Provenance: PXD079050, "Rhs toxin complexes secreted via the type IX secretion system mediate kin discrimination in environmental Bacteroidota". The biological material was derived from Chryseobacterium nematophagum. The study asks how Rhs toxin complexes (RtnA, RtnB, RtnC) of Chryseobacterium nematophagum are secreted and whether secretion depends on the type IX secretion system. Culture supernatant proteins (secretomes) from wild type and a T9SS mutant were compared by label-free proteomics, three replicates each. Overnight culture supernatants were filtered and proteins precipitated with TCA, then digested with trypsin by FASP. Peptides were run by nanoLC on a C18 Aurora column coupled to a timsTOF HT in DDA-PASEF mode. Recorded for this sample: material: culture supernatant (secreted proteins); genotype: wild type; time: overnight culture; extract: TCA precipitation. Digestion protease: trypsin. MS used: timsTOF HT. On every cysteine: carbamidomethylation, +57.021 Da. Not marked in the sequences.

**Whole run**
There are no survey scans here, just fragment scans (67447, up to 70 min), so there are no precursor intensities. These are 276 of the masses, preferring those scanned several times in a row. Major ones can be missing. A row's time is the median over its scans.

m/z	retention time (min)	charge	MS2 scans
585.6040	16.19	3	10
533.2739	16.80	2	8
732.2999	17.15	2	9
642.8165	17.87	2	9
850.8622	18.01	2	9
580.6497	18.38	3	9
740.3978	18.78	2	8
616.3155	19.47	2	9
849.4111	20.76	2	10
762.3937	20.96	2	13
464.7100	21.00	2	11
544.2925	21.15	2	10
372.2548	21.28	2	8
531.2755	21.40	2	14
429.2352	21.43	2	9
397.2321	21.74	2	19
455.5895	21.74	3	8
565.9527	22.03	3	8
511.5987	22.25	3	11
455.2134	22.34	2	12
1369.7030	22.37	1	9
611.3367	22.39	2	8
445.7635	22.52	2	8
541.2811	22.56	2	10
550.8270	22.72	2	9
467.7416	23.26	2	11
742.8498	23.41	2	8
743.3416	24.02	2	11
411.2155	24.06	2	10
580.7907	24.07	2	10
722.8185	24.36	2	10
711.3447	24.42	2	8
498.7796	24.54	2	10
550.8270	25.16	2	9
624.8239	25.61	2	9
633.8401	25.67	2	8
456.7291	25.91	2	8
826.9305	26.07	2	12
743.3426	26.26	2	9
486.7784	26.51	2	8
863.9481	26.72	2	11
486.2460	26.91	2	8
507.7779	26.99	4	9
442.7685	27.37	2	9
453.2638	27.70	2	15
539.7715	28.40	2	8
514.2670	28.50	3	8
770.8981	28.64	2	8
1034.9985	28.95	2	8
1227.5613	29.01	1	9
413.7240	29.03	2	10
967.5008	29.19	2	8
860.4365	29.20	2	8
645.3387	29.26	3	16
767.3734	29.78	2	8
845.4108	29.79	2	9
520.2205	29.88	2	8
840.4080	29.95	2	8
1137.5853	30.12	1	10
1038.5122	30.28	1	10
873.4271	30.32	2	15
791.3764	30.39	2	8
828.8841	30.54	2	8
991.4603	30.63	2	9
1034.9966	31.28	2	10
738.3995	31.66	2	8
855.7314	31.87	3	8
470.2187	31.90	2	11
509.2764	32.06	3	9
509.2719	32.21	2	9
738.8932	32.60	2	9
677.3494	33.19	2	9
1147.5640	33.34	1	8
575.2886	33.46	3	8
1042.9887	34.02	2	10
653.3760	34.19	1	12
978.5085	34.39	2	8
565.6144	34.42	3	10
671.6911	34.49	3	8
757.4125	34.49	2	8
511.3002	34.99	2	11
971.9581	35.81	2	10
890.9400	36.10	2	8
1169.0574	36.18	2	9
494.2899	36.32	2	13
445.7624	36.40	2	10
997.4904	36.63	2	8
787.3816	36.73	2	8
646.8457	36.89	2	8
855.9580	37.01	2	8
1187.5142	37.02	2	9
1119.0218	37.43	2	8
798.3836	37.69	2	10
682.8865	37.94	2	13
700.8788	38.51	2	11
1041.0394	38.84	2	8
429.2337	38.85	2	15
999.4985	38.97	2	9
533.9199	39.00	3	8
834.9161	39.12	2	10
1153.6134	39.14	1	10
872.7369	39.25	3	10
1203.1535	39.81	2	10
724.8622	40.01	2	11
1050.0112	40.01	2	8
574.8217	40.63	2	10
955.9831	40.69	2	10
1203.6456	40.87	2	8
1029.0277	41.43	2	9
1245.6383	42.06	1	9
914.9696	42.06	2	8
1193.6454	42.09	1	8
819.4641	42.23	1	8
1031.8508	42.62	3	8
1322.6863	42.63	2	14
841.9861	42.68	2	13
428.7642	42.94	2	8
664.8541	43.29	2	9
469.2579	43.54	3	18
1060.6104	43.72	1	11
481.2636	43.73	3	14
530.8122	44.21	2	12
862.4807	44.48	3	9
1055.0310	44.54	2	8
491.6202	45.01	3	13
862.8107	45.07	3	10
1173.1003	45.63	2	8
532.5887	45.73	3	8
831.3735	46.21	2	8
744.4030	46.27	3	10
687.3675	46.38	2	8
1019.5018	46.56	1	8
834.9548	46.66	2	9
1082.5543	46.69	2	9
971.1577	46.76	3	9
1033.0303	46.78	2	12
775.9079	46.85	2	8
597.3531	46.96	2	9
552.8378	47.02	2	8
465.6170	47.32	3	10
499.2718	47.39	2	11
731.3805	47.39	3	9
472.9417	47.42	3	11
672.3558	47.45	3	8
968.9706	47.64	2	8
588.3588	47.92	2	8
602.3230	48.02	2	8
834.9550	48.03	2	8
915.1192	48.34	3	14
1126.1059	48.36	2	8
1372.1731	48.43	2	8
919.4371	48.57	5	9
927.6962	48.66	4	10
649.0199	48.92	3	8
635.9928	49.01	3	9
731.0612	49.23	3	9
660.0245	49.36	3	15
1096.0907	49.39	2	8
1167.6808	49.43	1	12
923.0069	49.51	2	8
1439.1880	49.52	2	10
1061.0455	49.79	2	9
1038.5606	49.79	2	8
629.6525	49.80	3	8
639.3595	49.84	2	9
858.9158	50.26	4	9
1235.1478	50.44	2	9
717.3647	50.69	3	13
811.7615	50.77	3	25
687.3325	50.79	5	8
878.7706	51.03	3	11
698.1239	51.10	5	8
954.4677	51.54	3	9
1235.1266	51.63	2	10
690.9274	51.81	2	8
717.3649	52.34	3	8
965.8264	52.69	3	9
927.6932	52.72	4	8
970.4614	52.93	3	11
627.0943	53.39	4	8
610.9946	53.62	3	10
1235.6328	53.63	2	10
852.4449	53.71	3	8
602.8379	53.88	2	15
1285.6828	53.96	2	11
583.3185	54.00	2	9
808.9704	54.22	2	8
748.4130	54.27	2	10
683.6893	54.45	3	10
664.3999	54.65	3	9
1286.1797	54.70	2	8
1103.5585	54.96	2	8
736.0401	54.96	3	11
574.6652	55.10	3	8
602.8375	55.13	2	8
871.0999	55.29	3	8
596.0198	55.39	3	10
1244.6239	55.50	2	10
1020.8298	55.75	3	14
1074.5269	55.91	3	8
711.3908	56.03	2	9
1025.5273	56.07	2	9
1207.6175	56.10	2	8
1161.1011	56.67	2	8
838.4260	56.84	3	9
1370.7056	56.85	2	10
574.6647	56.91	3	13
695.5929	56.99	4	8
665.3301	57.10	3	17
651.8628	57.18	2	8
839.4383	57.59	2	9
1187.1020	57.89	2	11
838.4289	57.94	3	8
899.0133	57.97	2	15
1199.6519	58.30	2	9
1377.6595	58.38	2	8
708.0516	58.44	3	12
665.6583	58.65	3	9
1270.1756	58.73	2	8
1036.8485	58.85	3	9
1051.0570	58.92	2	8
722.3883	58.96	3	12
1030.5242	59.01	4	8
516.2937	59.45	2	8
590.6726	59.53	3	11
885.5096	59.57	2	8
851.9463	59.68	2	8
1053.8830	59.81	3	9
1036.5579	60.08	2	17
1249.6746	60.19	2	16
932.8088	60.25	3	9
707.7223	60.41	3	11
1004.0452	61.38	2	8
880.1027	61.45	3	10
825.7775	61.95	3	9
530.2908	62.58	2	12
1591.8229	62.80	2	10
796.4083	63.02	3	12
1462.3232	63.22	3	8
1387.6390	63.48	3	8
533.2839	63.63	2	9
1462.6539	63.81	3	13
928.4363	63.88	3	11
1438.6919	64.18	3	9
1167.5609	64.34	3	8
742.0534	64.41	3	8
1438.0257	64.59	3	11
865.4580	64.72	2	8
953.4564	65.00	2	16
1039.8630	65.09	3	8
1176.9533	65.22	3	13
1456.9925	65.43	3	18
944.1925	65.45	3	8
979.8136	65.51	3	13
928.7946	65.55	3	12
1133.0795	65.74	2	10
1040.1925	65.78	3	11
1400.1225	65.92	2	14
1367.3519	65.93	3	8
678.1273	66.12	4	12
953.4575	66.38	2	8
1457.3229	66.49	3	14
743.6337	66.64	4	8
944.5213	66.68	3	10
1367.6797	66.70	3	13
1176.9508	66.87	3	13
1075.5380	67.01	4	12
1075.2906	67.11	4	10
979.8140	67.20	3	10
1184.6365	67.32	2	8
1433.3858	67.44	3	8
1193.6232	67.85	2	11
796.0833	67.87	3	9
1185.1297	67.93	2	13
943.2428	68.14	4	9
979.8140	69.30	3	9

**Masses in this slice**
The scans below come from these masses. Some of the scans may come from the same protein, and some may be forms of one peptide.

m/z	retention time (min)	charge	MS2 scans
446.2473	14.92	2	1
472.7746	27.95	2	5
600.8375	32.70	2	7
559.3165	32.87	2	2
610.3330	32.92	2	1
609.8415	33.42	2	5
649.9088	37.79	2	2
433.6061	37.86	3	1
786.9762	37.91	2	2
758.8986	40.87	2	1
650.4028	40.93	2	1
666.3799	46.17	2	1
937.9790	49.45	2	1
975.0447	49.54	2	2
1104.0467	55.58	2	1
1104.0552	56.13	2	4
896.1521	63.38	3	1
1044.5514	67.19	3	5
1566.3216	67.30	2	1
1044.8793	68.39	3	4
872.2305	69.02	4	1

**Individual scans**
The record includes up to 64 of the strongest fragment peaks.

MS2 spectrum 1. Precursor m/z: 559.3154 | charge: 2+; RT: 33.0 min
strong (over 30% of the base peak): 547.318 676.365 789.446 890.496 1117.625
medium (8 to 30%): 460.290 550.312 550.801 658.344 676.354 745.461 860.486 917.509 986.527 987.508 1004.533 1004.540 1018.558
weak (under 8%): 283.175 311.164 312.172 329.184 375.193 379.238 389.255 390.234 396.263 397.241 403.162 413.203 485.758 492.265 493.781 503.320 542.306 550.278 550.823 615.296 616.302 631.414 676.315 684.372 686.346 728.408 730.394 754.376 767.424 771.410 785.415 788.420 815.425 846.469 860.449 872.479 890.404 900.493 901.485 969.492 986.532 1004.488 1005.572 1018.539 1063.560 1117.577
Peak labels:
| m/z | ion |
|---|---|
| 329.184 | b3 |
| 389.255 | y3 |
| 460.290 | y4 |
| 547.318 | y5 |
| 550.312 | precursor-H2O 2+ |
| 550.801 | precursor-NH3 2+ |
| 658.344 | b6 |
| 676.365 | y6 |
| 789.446 | y7 |
| 872.479 | y8-H2O |
| 890.496 | y8 |
| 986.527 | y9-H2O |
| 987.508 | y9-NH3 |
| 1004.540 | y9 |
| 1117.625 | precursor |
Call: INTLESATLR
Estimated confidence: 99%
From: T9SS C-terminal target domain-containing protein (D1632_13485, A0A3M7L789)

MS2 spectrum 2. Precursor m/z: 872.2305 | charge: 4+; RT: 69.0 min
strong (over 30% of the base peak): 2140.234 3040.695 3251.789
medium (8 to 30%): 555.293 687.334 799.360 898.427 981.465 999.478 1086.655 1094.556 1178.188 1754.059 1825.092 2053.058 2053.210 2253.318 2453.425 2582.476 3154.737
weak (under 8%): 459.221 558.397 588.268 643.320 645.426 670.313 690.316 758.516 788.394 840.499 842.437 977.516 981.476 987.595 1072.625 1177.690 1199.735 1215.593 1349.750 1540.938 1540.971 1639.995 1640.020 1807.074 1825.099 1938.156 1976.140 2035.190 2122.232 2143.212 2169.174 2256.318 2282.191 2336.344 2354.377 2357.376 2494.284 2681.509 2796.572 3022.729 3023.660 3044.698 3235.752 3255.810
Peak labels:
| m/z | ion |
|---|---|
| 459.221 | PFVD internal |
| 555.293 | PNPFV internal |
| 558.397 | y5 |
| 588.268 | PFVDE internal |
| 645.426 | y6 |
| 687.334 | PFVDEV internal |
| 690.316 | b6 |
| 758.516 | y7 |
| 987.595 | y9 |
| 1086.655 | y10 |
| 1094.556 | b20 2+ |
| 1177.690 | y22 2+ |
| 1178.188 | y22 2+ iso1 |
| 1199.735 | y11 |
| 1540.938 | y14 |
| 1640.020 | y15 |
| 1754.059 | y16 |
| 1807.074 | y17-H2O |
| 1825.092 | y17 |
| 1938.156 | y18 |
| 2035.190 | y19-H2O |
| 2053.210 | y19 |
| 2122.232 | y20-H2O |
| 2140.234 | y20 |
| 2253.318 | y21 |
| 2336.344 | y22-H2O |
| 2354.377 | y22 |
| 2453.425 | y23 |
| 2582.476 | y24 |
| 2796.572 | y26 |
| 3022.729 | y28-H2O |
| 3023.660 | y28-NH3 |
| 3040.695 | y28 |
| 3154.737 | y29 |
| 3251.789 | y30 |
Call: AYPNPFVDEVTISDIANVNKVLVNDISGKLIK
Estimated confidence: 99%
From: T9SS C-terminal target domain-containing protein (D1632_13485, A0A3M7L789)

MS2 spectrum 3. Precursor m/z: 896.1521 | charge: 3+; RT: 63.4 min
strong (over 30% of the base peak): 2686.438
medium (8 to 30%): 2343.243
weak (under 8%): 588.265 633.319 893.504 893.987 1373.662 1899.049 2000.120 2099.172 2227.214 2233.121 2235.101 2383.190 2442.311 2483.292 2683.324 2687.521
Peak labels:
| m/z | ion |
|---|---|
| 588.265 | b5 |
| 633.319 | y6 |
| 893.504 | y17 2+ |
| 1899.049 | y18 |
| 2000.120 | y19 |
| 2099.172 | y20 |
| 2343.243 | y22 |
| 2442.311 | y23 |
| 2483.292 | b23 |
| 2686.438 | precursor |
Call: PFVDEVTISDIANVNKVLVNDISGK
Estimated confidence: 90%
From: T9SS C-terminal target domain-containing protein (D1632_13485, A0A3M7L789)

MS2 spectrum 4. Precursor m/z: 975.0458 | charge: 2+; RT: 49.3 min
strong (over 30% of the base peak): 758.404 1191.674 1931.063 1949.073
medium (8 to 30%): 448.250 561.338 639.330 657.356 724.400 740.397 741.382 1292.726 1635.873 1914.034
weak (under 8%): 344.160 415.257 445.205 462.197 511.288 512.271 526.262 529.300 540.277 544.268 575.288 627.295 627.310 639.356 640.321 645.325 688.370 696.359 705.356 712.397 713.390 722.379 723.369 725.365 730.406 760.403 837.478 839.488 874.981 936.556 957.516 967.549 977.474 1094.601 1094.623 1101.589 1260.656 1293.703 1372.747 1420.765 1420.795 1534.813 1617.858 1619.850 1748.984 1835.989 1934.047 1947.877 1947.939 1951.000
Peak labels:
| m/z | ion |
|---|---|
| 344.160 | TNQ internal |
| 415.257 | b4 |
| 445.205 | TNQT internal |
| 448.250 | y4 |
| 511.288 | b5-H2O |
| 512.271 | b5-NH3 |
| 529.300 | b5 |
| 561.338 | y5 |
| 639.356 | b6-H2O |
| 640.321 | b6-NH3 |
| 657.356 | b6 |
| 724.400 | y6 |
| 730.406 | a7 |
| 740.397 | b7-H2O |
| 741.382 | b7-NH3 |
| 758.404 | b7 |
| 837.478 | y7 |
| 874.981 | y16 2+ |
| 936.556 | y8 |
| 1094.601 | b11-H2O |
| 1094.623 | y10 |
| 1191.674 | y11 |
| 1292.726 | y12 |
| 1420.765 | y13 |
| 1534.813 | y14 |
| 1617.858 | y15-H2O |
| 1635.873 | y15 |
| 1748.984 | y16 |
| 1835.989 | y17 |
| 1949.073 | precursor |
Call: ISLTNQTPGTVLYISVSR
Estimated confidence: 99%
From: T9SS C-terminal target domain-containing protein (D1632_13485, A0A3M7L789)
Probable co-eluting peptide: SNM[Oxidation]LIISAGGNNDLLSIAK (2+), giving b5 575.288, b6 688.370, y11 1101.589, y14 1372.747

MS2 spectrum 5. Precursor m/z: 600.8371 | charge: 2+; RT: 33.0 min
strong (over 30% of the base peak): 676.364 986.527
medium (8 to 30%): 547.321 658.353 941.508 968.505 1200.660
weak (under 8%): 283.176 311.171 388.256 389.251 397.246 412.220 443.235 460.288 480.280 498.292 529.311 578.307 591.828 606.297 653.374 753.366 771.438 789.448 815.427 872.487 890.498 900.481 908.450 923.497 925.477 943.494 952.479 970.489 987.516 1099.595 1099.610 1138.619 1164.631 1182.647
Against scan 1, this peptide measures about 83.04 Da heavier. The peaks in common include scan 1's y3, y4, y5, y6 and y7. Shifted by that mass: scan 1's b3 to 412.220 (b4 here).
Peak labels:
| m/z | ion |
|---|---|
| 311.171 | b3-H2O |
| 389.251 | y3 |
| 412.220 | b4 |
| 460.288 | y4 |
| 529.311 | y5-H2O |
| 547.321 | y5 |
| 591.828 | precursor-H2O 2+ |
| 658.353 | y6-H2O |
| 676.364 | y6 |
| 771.438 | y7-H2O |
| 789.448 | y7 |
| 872.487 | y8 |
| 986.527 | y9 |
| 1099.610 | y10 |
| 1200.660 | precursor |
Call: TINT[Dehydrated]LESATLR
Estimated confidence: 80%
From: T9SS C-terminal target domain-containing protein (D1632_13485, A0A3M7L789), if the peptide is right

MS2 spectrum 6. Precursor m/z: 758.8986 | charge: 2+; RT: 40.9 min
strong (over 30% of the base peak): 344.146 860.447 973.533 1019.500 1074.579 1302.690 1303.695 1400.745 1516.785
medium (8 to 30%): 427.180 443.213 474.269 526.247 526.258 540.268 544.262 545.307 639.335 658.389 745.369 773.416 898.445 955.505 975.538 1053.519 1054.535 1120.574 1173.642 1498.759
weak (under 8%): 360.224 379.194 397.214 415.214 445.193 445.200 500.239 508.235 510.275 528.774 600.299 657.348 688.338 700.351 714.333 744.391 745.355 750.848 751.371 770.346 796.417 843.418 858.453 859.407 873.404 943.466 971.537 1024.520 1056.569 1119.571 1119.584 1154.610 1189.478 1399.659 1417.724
Peak labels:
| m/z | ion |
|---|---|
| 344.146 | b3 |
| 360.224 | y3 |
| 443.213 | b4 |
| 445.193 | DEVT internal |
| 474.269 | y4 |
| 526.247 | b5-H2O |
| 544.262 | b5 |
| 545.307 | y5 |
| 639.335 | b6-H2O |
| 657.348 | b6 |
| 658.389 | y6 |
| 700.351 | y13-H2O 2+ |
| 773.416 | y7 |
| 843.418 | y8-NH3 |
| 859.407 | b8 |
| 860.447 | y8 |
| 973.533 | y9 |
| 1056.569 | y10-H2O |
| 1074.579 | y10 |
| 1173.642 | y11 |
| 1302.690 | y12 |
| 1303.695 | y12 iso1 |
| 1417.724 | y13 |
| 1516.785 | precursor |
Call: VDEVTISDIANVNK
Estimated confidence: 99%
From: T9SS C-terminal target domain-containing protein (D1632_13485, A0A3M7L789)

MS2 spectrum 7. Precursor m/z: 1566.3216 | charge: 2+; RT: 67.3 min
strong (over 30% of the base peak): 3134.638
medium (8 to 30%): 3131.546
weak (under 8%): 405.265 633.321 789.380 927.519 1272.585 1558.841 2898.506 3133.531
Peak labels:
| m/z | ion |
|---|---|
| 633.321 | y6 |
| 789.380 | b7 |
| 927.519 | y9-NH3 |
Call: AYPNPFVDEVTISDIANVNKVLVNDISGK
Estimated confidence: 60%
From: T9SS C-terminal target domain-containing protein (D1632_13485, A0A3M7L789), if the peptide is right

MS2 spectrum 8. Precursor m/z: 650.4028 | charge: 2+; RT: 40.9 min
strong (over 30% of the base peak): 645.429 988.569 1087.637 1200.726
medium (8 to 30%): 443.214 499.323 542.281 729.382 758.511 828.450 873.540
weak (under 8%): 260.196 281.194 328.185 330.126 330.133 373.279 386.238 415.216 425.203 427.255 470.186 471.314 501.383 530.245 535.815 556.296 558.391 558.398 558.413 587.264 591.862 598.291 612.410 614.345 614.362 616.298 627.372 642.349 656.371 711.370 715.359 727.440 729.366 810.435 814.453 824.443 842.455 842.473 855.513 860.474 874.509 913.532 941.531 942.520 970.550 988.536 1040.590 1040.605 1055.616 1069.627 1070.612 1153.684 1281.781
Compared with scan 2, the neutral mass is about 2186.10 Da lighter. Recurring here: that scan's y5, y6 and y7.
Peak labels:
| m/z | ion |
|---|---|
| 260.196 | y2 |
| 328.185 | LVN[Deamidated] internal |
| 373.279 | y3 |
| 386.238 | ISGK internal |
| 427.255 | b4 |
| 443.214 | LVN[Deamidated]D internal |
| 542.281 | b5 |
| 558.398 | y5 |
| 591.862 | y11-H2O 2+ |
| 645.429 | y6 |
| 758.511 | y7 |
| 873.540 | y8 |
| 970.550 | y9-H2O |
| 988.569 | y9 |
| 1040.605 | b10 |
| 1069.627 | y10-H2O |
| 1070.612 | y10-NH3 |
| 1087.637 | y10 |
| 1153.684 | b11 |
| 1200.726 | y11 |
Call: VLVN[Deamidated]DISGKLIK
Estimated confidence: 99%
From: T9SS C-terminal target domain-containing protein (D1632_13485, A0A3M7L789)

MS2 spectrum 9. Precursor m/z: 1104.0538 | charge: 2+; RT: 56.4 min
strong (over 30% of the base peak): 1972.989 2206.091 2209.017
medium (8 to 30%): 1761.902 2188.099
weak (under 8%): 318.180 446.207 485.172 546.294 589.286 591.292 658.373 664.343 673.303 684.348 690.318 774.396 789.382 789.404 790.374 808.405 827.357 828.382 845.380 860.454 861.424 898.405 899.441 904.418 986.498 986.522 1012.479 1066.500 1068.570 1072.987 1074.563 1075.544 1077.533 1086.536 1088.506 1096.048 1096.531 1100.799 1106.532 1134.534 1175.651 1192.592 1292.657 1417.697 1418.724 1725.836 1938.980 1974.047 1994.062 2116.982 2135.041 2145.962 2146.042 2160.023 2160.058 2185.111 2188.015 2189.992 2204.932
Peak labels:
| m/z | ion |
|---|---|
| 446.207 | b4 |
| 546.294 | y5 |
| 673.303 | b6-NH3 |
| 690.318 | b6 |
| 774.396 | y7 |
| 789.382 | b7 |
| 861.424 | y8 |
| 904.418 | b8 |
| 1075.544 | y10 |
| 1418.724 | y13 |
| 1761.902 | y16 |
| 1972.989 | y18 |
Call: AYPNPFVDEVTISDIANVN[Deamidated]K
Estimated confidence: 30%
Runners-up: AYPNPFVDEVTISDIAN[Deamidated]VNK (30%)
From: T9SS C-terminal target domain-containing protein (D1632_13485, A0A3M7L789), if the peptide is right

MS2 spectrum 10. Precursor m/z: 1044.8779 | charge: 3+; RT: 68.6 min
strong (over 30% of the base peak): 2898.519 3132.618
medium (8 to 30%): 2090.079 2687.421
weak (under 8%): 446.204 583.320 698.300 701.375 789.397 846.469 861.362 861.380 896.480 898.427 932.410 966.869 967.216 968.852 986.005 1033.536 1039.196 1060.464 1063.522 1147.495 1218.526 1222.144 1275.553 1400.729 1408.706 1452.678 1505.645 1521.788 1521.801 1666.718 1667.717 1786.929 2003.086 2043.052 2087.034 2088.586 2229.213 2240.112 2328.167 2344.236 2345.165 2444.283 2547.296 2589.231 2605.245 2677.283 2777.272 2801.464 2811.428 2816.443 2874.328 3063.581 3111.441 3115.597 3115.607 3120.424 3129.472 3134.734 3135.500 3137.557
Compared with scan 2, this peptide measures about 353.28 Da lighter. Moved by the same mass: scan 2's y11 to 846.469 (y8 here), y24 to 2229.213 (y21 here), y28 to 2687.421 (y25 here), y29 to 2801.464 (y26 here), y30 to 2898.519 (y27 here).
Peak labels:
| m/z | ion |
|---|---|
| 446.204 | b4 |
| 789.397 | b7 |
| 846.469 | y8 |
| 1039.196 | precursor-NH3 3+ |
| 1222.144 | y23 2+ |
| 2229.213 | y21 |
| 2344.236 | y22 |
| 2687.421 | y25 |
| 2801.464 | y26 |
| 2898.519 | y27 |
| 3132.618 | precursor |
Call: AYPNPFVDEVTISDIANVNKVLVN[Deamidated]DISGK
Estimated confidence: 60%
Runners-up: AYPNPFVDEVTISDIANVN[Deamidated]KVLVNDISGK (5%); AYPNPFVDEVTISDIAN[Deamidated]VNKVLVNDISGK (5%)
From: T9SS C-terminal target domain-containing protein (D1632_13485, A0A3M7L789), if the peptide is right

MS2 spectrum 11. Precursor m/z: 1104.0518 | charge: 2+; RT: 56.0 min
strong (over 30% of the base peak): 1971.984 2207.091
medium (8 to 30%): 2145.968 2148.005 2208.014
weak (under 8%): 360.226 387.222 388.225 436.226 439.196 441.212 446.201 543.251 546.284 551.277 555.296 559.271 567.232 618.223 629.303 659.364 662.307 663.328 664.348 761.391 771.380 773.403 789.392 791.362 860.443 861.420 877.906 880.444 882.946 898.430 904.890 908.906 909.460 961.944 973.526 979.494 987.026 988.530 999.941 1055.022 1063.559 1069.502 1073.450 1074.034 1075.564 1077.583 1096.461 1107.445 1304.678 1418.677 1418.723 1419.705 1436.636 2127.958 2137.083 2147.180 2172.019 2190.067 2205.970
Peak labels:
| m/z | ion |
|---|---|
| 360.226 | y3 |
| 446.201 | b4 |
| 543.251 | b5 |
| 546.284 | y5 |
| 659.364 | y6 |
| 761.391 | a7 |
| 771.380 | b7-H2O |
| 789.392 | b7 |
| 861.420 | y8 |
| 1075.564 | y10 |
| 1418.723 | y13 |
Call: AYPNPFVDEVTISDIAN[Deamidated]VNK
Estimated confidence: 45%
Runners-up: AYPNPFVDEVTISDIANVN[Deamidated]K (10%)
From: T9SS C-terminal target domain-containing protein (D1632_13485, A0A3M7L789), if the peptide is right

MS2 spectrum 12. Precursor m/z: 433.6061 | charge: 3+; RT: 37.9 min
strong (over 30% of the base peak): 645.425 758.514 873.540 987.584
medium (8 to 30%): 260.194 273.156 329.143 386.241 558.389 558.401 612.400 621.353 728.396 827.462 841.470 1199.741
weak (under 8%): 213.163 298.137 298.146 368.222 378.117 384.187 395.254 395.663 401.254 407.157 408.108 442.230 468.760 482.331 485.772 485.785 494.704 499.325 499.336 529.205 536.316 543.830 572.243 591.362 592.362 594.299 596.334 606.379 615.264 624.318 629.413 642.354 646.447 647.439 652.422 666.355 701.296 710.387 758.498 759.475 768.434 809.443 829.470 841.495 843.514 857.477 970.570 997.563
Against scan 8, the neutral mass is about 0.99 Da lighter. The peaks in common include scan 8's y2, y5, y6, y7 and y8. Moved by the same mass: scan 8's y9 to 987.584, y11 to 1199.741.
Peak labels:
| m/z | ion |
|---|---|
| 213.163 | b2 |
| 260.194 | y2 |
| 273.156 | SGK internal |
| 329.143 | VND internal |
| 386.241 | ISGK internal |
| 442.230 | LVND internal |
| 485.785 | y9-NH3 2+ |
| 543.830 | y10 2+ |
| 558.401 | y5 |
| 591.362 | y11-H2O 2+ |
| 645.425 | y6 |
| 758.514 | y7 |
| 873.540 | y8 |
| 970.570 | y9-NH3 |
| 987.584 | y9 |
| 1199.741 | y11 |
Call: VLVNDISGKLIK
Estimated confidence: 99%
From: T9SS C-terminal target domain-containing protein (D1632_13485, A0A3M7L789)

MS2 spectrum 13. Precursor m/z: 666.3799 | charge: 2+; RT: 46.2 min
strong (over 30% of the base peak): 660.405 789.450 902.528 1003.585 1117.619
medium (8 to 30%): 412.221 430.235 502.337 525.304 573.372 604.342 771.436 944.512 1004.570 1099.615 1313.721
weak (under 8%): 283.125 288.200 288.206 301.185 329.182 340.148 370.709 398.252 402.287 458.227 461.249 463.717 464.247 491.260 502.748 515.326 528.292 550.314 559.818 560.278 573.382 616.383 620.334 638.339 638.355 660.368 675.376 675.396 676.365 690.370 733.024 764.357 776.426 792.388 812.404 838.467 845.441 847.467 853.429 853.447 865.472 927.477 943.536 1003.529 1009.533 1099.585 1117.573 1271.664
Peak labels:
| m/z | ion |
|---|---|
| 288.206 | y2 |
| 301.185 | a3 |
| 329.182 | b3 |
| 412.221 | b4-H2O |
| 430.235 | b4 |
| 458.227 | NTLE internal |
| 502.337 | y4 |
| 525.304 | b5-H2O |
| 550.314 | y10-H2O 2+ |
| 573.372 | y5 |
| 660.405 | y6 |
| 771.436 | y7-H2O |
| 789.450 | y7 |
| 812.404 | b8-H2O |
| 902.528 | y8 |
| 1003.585 | y9 |
| 1099.615 | y10-H2O |
| 1117.619 | y10 |
Call: TINTLESATLRL
Estimated confidence: 99%
From: T9SS C-terminal target domain-containing protein (D1632_13485, A0A3M7L789)

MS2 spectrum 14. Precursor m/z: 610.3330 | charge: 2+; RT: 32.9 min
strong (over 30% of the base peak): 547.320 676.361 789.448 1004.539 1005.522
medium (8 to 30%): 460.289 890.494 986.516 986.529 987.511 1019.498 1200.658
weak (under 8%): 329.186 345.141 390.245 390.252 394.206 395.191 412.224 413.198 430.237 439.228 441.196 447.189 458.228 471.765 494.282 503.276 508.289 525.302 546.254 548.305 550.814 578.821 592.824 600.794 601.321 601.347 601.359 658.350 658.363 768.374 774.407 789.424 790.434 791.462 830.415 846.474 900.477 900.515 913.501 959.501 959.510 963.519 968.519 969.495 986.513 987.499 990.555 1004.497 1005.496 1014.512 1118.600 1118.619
Peak labels:
| m/z | ion |
|---|---|
| 329.186 | b3 |
| 412.224 | b4-H2O |
| 458.228 | NTLE internal |
| 460.289 | y4 |
| 525.302 | b5-H2O |
| 547.320 | y5 |
| 601.321 | precursor-NH3 2+ |
| 658.350 | y6-H2O |
| 676.361 | y6 |
| 789.448 | y7 |
| 890.494 | y8 |
| 986.529 | y9-H2O |
| 987.511 | y9-NH3 |
| 1004.539 | y9 |
Call: TINTLESATLR picked at isotope +1
Estimated confidence: 90%
From: T9SS C-terminal target domain-containing protein (D1632_13485, A0A3M7L789)

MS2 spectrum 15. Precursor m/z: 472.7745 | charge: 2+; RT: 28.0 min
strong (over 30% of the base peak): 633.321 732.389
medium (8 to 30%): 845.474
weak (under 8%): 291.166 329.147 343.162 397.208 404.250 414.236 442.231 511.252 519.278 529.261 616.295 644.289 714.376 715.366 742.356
Relative to scan 12, this peptide measures about 354.26 Da lighter. Moved by the same mass: scan 12's y6 to 291.166 (y3 here), y7 to 404.250 (y4 here), y8 to 519.278 (y5 here), y9 to 633.321 (y6 here), y11 to 845.474 (y8 here).
Peak labels:
| m/z | ion |
|---|---|
| 291.166 | y3 |
| 329.147 | VND internal |
| 343.162 | NDI internal |
| 404.250 | y4 |
| 414.236 | y8-H2O 2+ |
| 442.231 | LVND internal |
| 519.278 | y5 |
| 616.295 | y6-NH3 |
| 633.321 | y6 |
| 714.376 | y7-H2O |
| 715.366 | y7-NH3 |
| 732.389 | y7 |
| 845.474 | y8 |
Call: VLVNDISGK
Estimated confidence: 99%
From: T9SS C-terminal target domain-containing protein (D1632_13485, A0A3M7L789)

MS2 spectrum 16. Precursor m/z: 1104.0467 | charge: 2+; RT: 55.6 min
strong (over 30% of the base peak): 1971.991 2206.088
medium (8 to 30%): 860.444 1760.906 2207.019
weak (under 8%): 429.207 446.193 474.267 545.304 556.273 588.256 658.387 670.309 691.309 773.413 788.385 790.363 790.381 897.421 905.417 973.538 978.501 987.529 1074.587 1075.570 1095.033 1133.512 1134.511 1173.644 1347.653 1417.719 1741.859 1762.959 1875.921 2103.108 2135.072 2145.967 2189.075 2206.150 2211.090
Compared with scan 6, this peptide measures about 690.30 Da heavier. Recurring here: that scan's y5, y6, y7, y8, y9, y10, y11 and y13. Moved by the same mass: that scan's b4 to 1133.512 (b10 here), b6 to 1347.653 (b12 here).
Peak labels:
| m/z | ion |
|---|---|
| 474.267 | y4 |
| 545.304 | y5 |
| 658.387 | y6 |
| 691.309 | b6 |
| 773.413 | y7 |
| 790.381 | b7 |
| 860.444 | y8 |
| 905.417 | b8 |
| 973.538 | y9 |
| 978.501 | y18-NH3 2+ |
| 1074.587 | y10 |
| 1095.033 | precursor-H2O 2+ |
| 1133.512 | b10 |
| 1134.511 | b10 iso1 |
| 1173.644 | y11 |
| 1347.653 | b12 |
| 1417.719 | y13 |
| 1760.906 | y16 |
| 1875.921 | y17 |
Call: AYPN[Deamidated]PFVDEVTISDIANVNK
Estimated confidence: 75%
From: T9SS C-terminal target domain-containing protein (D1632_13485, A0A3M7L789), if the peptide is right

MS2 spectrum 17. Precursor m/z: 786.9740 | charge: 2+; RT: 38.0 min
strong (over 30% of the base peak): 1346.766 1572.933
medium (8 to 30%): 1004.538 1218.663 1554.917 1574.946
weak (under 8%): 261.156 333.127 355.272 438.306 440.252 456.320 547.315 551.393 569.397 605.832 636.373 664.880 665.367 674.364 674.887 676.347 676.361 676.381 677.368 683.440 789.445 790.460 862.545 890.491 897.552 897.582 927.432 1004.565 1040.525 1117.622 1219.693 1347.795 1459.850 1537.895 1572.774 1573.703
Compared with scan 1, the neutral mass is about 455.32 Da heavier. Recurring here: that scan's y5, y6, y7, y8 and y9.
Peak labels:
| m/z | ion |
|---|---|
| 355.272 | b3 |
| 438.306 | b4-H2O |
| 456.320 | b4 |
| 547.315 | y5 |
| 551.393 | b5-H2O |
| 569.397 | b5 |
| 664.880 | y12-H2O 2+ |
| 665.367 | y12-NH3 2+ |
| 676.361 | y6 |
| 683.440 | b6 |
| 789.445 | y7 |
| 890.491 | y8 |
| 897.582 | b8 |
| 1004.538 | y9 |
| 1117.622 | y10 |
| 1218.663 | y11 |
| 1346.766 | y12 |
| 1459.850 | y13 |
| 1572.933 | precursor |
Call: LIKTINTLESATLR
Estimated confidence: 99%
From: T9SS C-terminal target domain-containing protein (D1632_13485, A0A3M7L789)

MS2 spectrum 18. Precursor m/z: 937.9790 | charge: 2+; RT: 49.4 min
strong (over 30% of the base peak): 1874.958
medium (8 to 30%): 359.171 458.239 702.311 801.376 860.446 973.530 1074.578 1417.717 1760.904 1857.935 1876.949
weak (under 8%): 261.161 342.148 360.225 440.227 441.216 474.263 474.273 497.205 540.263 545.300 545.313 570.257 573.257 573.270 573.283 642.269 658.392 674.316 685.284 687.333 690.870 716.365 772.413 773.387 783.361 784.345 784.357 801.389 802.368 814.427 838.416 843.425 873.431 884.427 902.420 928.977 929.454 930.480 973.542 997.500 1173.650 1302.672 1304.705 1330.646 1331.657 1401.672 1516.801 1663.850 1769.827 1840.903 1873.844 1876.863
Against scan 6, this peptide measures about 358.16 Da heavier. Shared peaks include scan 6's y5, y6, y8, y9, y10, y11, y12 and y13. Shifted by that mass: that scan's b3 to 702.311 (b6 here), b4 to 801.376 (b7 here), b5 to 902.420 (b8 here).
Peak labels:
| m/z | ion |
|---|---|
| 342.148 | b3-NH3 |
| 359.171 | b3 |
| 360.225 | y3 |
| 440.227 | b4-H2O |
| 441.216 | b4-NH3 |
| 458.239 | b4 |
| 474.263 | y4 |
| 545.300 | y5 |
| 573.270 | b5 |
| 658.392 | y6 |
| 674.316 | a6 |
| 685.284 | b6-NH3 |
| 687.333 | PFVDEV internal |
| 702.311 | b6 |
| 773.387 | a7 |
| 783.361 | b7-H2O |
| 784.357 | b7-NH3 |
| 801.376 | b7 |
| 843.425 | y8-NH3 |
| 860.446 | y8 |
| 884.427 | b8-H2O |
| 902.420 | b8 |
| 928.977 | precursor-H2O 2+ |
| 929.454 | precursor-NH3 2+ |
| 973.530 | y9 |
| 997.500 | b9-H2O |
| 1074.578 | y10 |
| 1173.650 | y11 |
| 1302.672 | y12 |
| 1330.646 | b12 |
| 1331.657 | b12 iso1 |
| 1401.672 | b13 |
| 1417.717 | y13 |
| 1516.801 | y14 |
| 1663.850 | y15 |
| 1760.904 | y16 |
| 1874.958 | precursor |
Call: NPFVDEVTISDIANVNK
Estimated confidence: 99%
From: T9SS C-terminal target domain-containing protein (D1632_13485, A0A3M7L789)

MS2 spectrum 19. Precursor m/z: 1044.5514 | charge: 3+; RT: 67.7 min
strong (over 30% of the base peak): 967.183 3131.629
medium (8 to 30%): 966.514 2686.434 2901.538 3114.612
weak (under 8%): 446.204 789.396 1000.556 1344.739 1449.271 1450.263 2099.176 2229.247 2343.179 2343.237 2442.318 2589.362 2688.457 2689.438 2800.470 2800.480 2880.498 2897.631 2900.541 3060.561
Against scan 2, the neutral mass is about 354.26 Da lighter. Moved by the same mass, divided by the ion's charge: that scan's y22 2+ to 1000.556 (y19 2+ here), y23 to 2099.176 (y20 here), y26 to 2442.318 (y23 here), y28 to 2686.434 (y25 here), y29 to 2800.470 (y26 here).
Peak labels:
| m/z | ion |
|---|---|
| 446.204 | b4 |
| 789.396 | b7 |
| 966.514 | y27 3+ |
| 1000.556 | y19 2+ |
| 1449.271 | y27 2+ |
| 2099.176 | y20 |
| 2343.237 | y22 |
| 2442.318 | y23 |
| 2589.362 | y24 |
| 2686.434 | y25 |
| 2800.470 | y26 |
| 2880.498 | y27-NH3 |
| 3060.561 | y28 |
| 3131.629 | precursor |
Call: AYPNPFVDEVTISDIANVNKVLVNDISGK
Estimated confidence: 90%
From: T9SS C-terminal target domain-containing protein (D1632_13485, A0A3M7L789)

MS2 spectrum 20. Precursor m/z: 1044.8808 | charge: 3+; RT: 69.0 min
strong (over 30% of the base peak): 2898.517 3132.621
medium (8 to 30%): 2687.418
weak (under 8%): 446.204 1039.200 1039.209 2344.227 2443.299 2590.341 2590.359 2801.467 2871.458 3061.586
Peak labels:
| m/z | ion |
|---|---|
| 446.204 | b4 |
| 1039.200 | precursor-NH3 3+ |
| 2344.227 | y22 |
| 2443.299 | y23 |
| 2590.359 | y24 |
| 2687.418 | y25 |
| 2801.467 | y26 |
| 2898.517 | y27 |
| 3061.586 | y28 |
| 3132.621 | precursor |
Call: AYPNPFVDEVTISDIAN[Deamidated]VNKVLVNDISGK
Estimated confidence: 25%
Runners-up: AYPNPFVDEVTISDIANVN[Deamidated]KVLVNDISGK (25%); AYPNPFVDEVTISDIANVNKVLVN[Deamidated]DISGK (25%)
From: T9SS C-terminal target domain-containing protein (D1632_13485, A0A3M7L789), if the peptide is right

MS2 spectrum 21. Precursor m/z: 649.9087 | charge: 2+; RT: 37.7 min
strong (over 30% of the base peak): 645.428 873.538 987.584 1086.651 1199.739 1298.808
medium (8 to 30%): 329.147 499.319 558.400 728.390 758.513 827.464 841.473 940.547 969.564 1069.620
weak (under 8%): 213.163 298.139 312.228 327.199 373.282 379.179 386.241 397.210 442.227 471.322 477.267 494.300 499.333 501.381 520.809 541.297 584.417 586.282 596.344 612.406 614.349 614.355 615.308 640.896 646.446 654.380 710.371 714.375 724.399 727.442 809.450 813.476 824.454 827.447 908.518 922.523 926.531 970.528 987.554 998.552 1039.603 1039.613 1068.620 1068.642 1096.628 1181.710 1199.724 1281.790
The same neutral mass as scan 12, in a different charge state and at about the same time. Shared peaks include scan 12's b2, y5, y6, y7, y8, y9 and y11.
Peak labels:
| m/z | ion |
|---|---|
| 213.163 | b2 |
| 312.228 | b3 |
| 329.147 | VND internal |
| 373.282 | y3 |
| 386.241 | ISGK internal |
| 442.227 | LVND internal |
| 494.300 | y9 2+ |
| 501.381 | y4 |
| 541.297 | b5 |
| 558.400 | y5 |
| 640.896 | precursor-H2O 2+ |
| 645.428 | y6 |
| 654.380 | b6 |
| 724.399 | b7-NH3 |
| 758.513 | y7 |
| 873.538 | y8 |
| 908.518 | b9-H2O |
| 926.531 | b9 |
| 969.564 | y9-H2O |
| 987.584 | y9 |
| 1039.613 | b10 |
| 1068.642 | y10-H2O |
| 1069.620 | y10-NH3 |
| 1086.651 | y10 |
| 1181.710 | y11-H2O |
| 1199.739 | y11 |
| 1298.808 | precursor |
Call: VLVNDISGKLIK
Estimated confidence: 99%
From: T9SS C-terminal target domain-containing protein (D1632_13485, A0A3M7L789)

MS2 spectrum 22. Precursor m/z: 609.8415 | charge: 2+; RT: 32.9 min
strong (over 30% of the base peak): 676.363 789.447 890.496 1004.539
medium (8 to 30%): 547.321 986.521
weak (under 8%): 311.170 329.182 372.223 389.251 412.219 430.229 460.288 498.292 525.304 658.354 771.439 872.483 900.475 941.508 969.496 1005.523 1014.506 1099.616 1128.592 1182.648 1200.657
Against scan 1, this peptide measures about 101.05 Da heavier. Recurring here: scan 1's y3, y4, y5, y6, y7, y8 and y9. Moved by the same mass: that scan's b3 to 430.229 (b4 here).
Peak labels:
| m/z | ion |
|---|---|
| 311.170 | b3-H2O |
| 329.182 | b3 |
| 372.223 | y3-NH3 |
| 389.251 | y3 |
| 412.219 | b4-H2O |
| 430.229 | b4 |
| 460.288 | y4 |
| 525.304 | b5-H2O |
| 547.321 | y5 |
| 658.354 | y6-H2O |
| 676.363 | y6 |
| 771.439 | y7-H2O |
| 789.447 | y7 |
| 872.483 | y8-H2O |
| 890.496 | y8 |
| 986.521 | y9-H2O |
| 1004.539 | y9 |
| 1099.616 | y10-H2O |
Call: TINTLESATLR
Estimated confidence: 99%
From: T9SS C-terminal target domain-containing protein (D1632_13485, A0A3M7L789)

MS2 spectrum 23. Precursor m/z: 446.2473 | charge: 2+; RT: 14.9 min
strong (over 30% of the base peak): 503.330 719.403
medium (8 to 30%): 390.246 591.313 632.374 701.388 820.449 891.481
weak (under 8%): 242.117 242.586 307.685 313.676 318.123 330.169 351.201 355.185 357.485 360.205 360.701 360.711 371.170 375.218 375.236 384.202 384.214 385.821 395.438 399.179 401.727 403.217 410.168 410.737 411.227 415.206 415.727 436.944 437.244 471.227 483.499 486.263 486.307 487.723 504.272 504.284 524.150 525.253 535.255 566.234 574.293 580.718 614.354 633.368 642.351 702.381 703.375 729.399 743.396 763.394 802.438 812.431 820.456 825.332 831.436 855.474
Peak labels:
| m/z | ion |
|---|---|
| 242.117 | b3-H2O |
| 307.685 | y5-H2O 2+ |
| 351.201 | y6-H2O 2+ |
| 360.205 | y6 2+ |
| 390.246 | y3 |
| 401.727 | y7-H2O 2+ |
| 410.737 | y7 2+ |
| 437.244 | precursor-H2O 2+ |
| 486.263 | EISR internal |
| 486.307 | y4-NH3 |
| 503.330 | y4 |
| 614.354 | y5-H2O |
| 632.374 | y5 |
| 701.388 | y6-H2O |
| 702.381 | y6-NH3 |
| 719.403 | y6 |
| 802.438 | y7-H2O |
| 820.449 | y7 |
Call: ATSEISRK
Estimated confidence: 99%
From: T9SS C-terminal target domain-containing protein (D1632_13485, A0A3M7L789)

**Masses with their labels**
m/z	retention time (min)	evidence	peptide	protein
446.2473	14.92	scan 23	ATSEISRK	T9SS C-terminal target domain-containing protein (A0A3M7L789)
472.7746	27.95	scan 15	VLVNDISGK	T9SS C-terminal target domain-containing protein (A0A3M7L789)
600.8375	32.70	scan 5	TINT[Dehydrated]LESATLR (uncertain)	T9SS C-terminal target domain-containing protein (A0A3M7L789), if the peptide is right
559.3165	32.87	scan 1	INTLESATLR	T9SS C-terminal target domain-containing protein (A0A3M7L789)
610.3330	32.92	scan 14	TINTLESATLR picked at isotope +1	T9SS C-terminal target domain-containing protein (A0A3M7L789)
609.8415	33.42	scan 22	TINTLESATLR	T9SS C-terminal target domain-containing protein (A0A3M7L789)
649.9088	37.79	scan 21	VLVNDISGKLIK	T9SS C-terminal target domain-containing protein (A0A3M7L789)
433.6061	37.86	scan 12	VLVNDISGKLIK	T9SS C-terminal target domain-containing protein (A0A3M7L789)
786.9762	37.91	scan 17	LIKTINTLESATLR	T9SS C-terminal target domain-containing protein (A0A3M7L789)
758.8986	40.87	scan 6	VDEVTISDIANVNK	T9SS C-terminal target domain-containing protein (A0A3M7L789)
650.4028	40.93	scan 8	VLVN[Deamidated]DISGKLIK	T9SS C-terminal target domain-containing protein (A0A3M7L789)
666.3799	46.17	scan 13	TINTLESATLRL	T9SS C-terminal target domain-containing protein (A0A3M7L789)
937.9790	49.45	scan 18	NPFVDEVTISDIANVNK	T9SS C-terminal target domain-containing protein (A0A3M7L789)
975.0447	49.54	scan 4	ISLTNQTPGTVLYISVSR	T9SS C-terminal target domain-containing protein (A0A3M7L789)
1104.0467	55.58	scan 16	AYPN[Deamidated]PFVDEVTISDIANVNK (uncertain)	T9SS C-terminal target domain-containing protein (A0A3M7L789), if the peptide is right
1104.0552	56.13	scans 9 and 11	AYPNPFVDEVTISDIAN[Deamidated]VNK (only a guess)	T9SS C-terminal target domain-containing protein (A0A3M7L789), if the peptide is right
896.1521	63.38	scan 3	PFVDEVTISDIANVNKVLVNDISGK	T9SS C-terminal target domain-containing protein (A0A3M7L789)
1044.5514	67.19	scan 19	AYPNPFVDEVTISDIANVNKVLVNDISGK	T9SS C-terminal target domain-containing protein (A0A3M7L789)
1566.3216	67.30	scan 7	AYPNPFVDEVTISDIANVNKVLVNDISGK (uncertain)	T9SS C-terminal target domain-containing protein (A0A3M7L789), if the peptide is right
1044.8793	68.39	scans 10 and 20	AYPNPFVDEVTISDIANVNKVLVN[Deamidated]DISGK (uncertain)	T9SS C-terminal target domain-containing protein (A0A3M7L789), if the peptide is right
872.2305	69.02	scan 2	AYPNPFVDEVTISDIANVNKVLVNDISGKLIK	T9SS C-terminal target domain-containing protein (A0A3M7L789)

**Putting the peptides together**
- Scans 1, 2, 3, 4, 6, 8, 12, 13, 14, 15, 17, 18, 19, 21, 22 and 23: 13 peptides of T9SS C-terminal target domain-containing protein (D1632_13485, A0A3M7L789). These scans cover residues 32-49, 73-80 and 86-129 of its 156 residues. Scans 5, 7, 9, 10, 11, 16 and 20 may belong here too.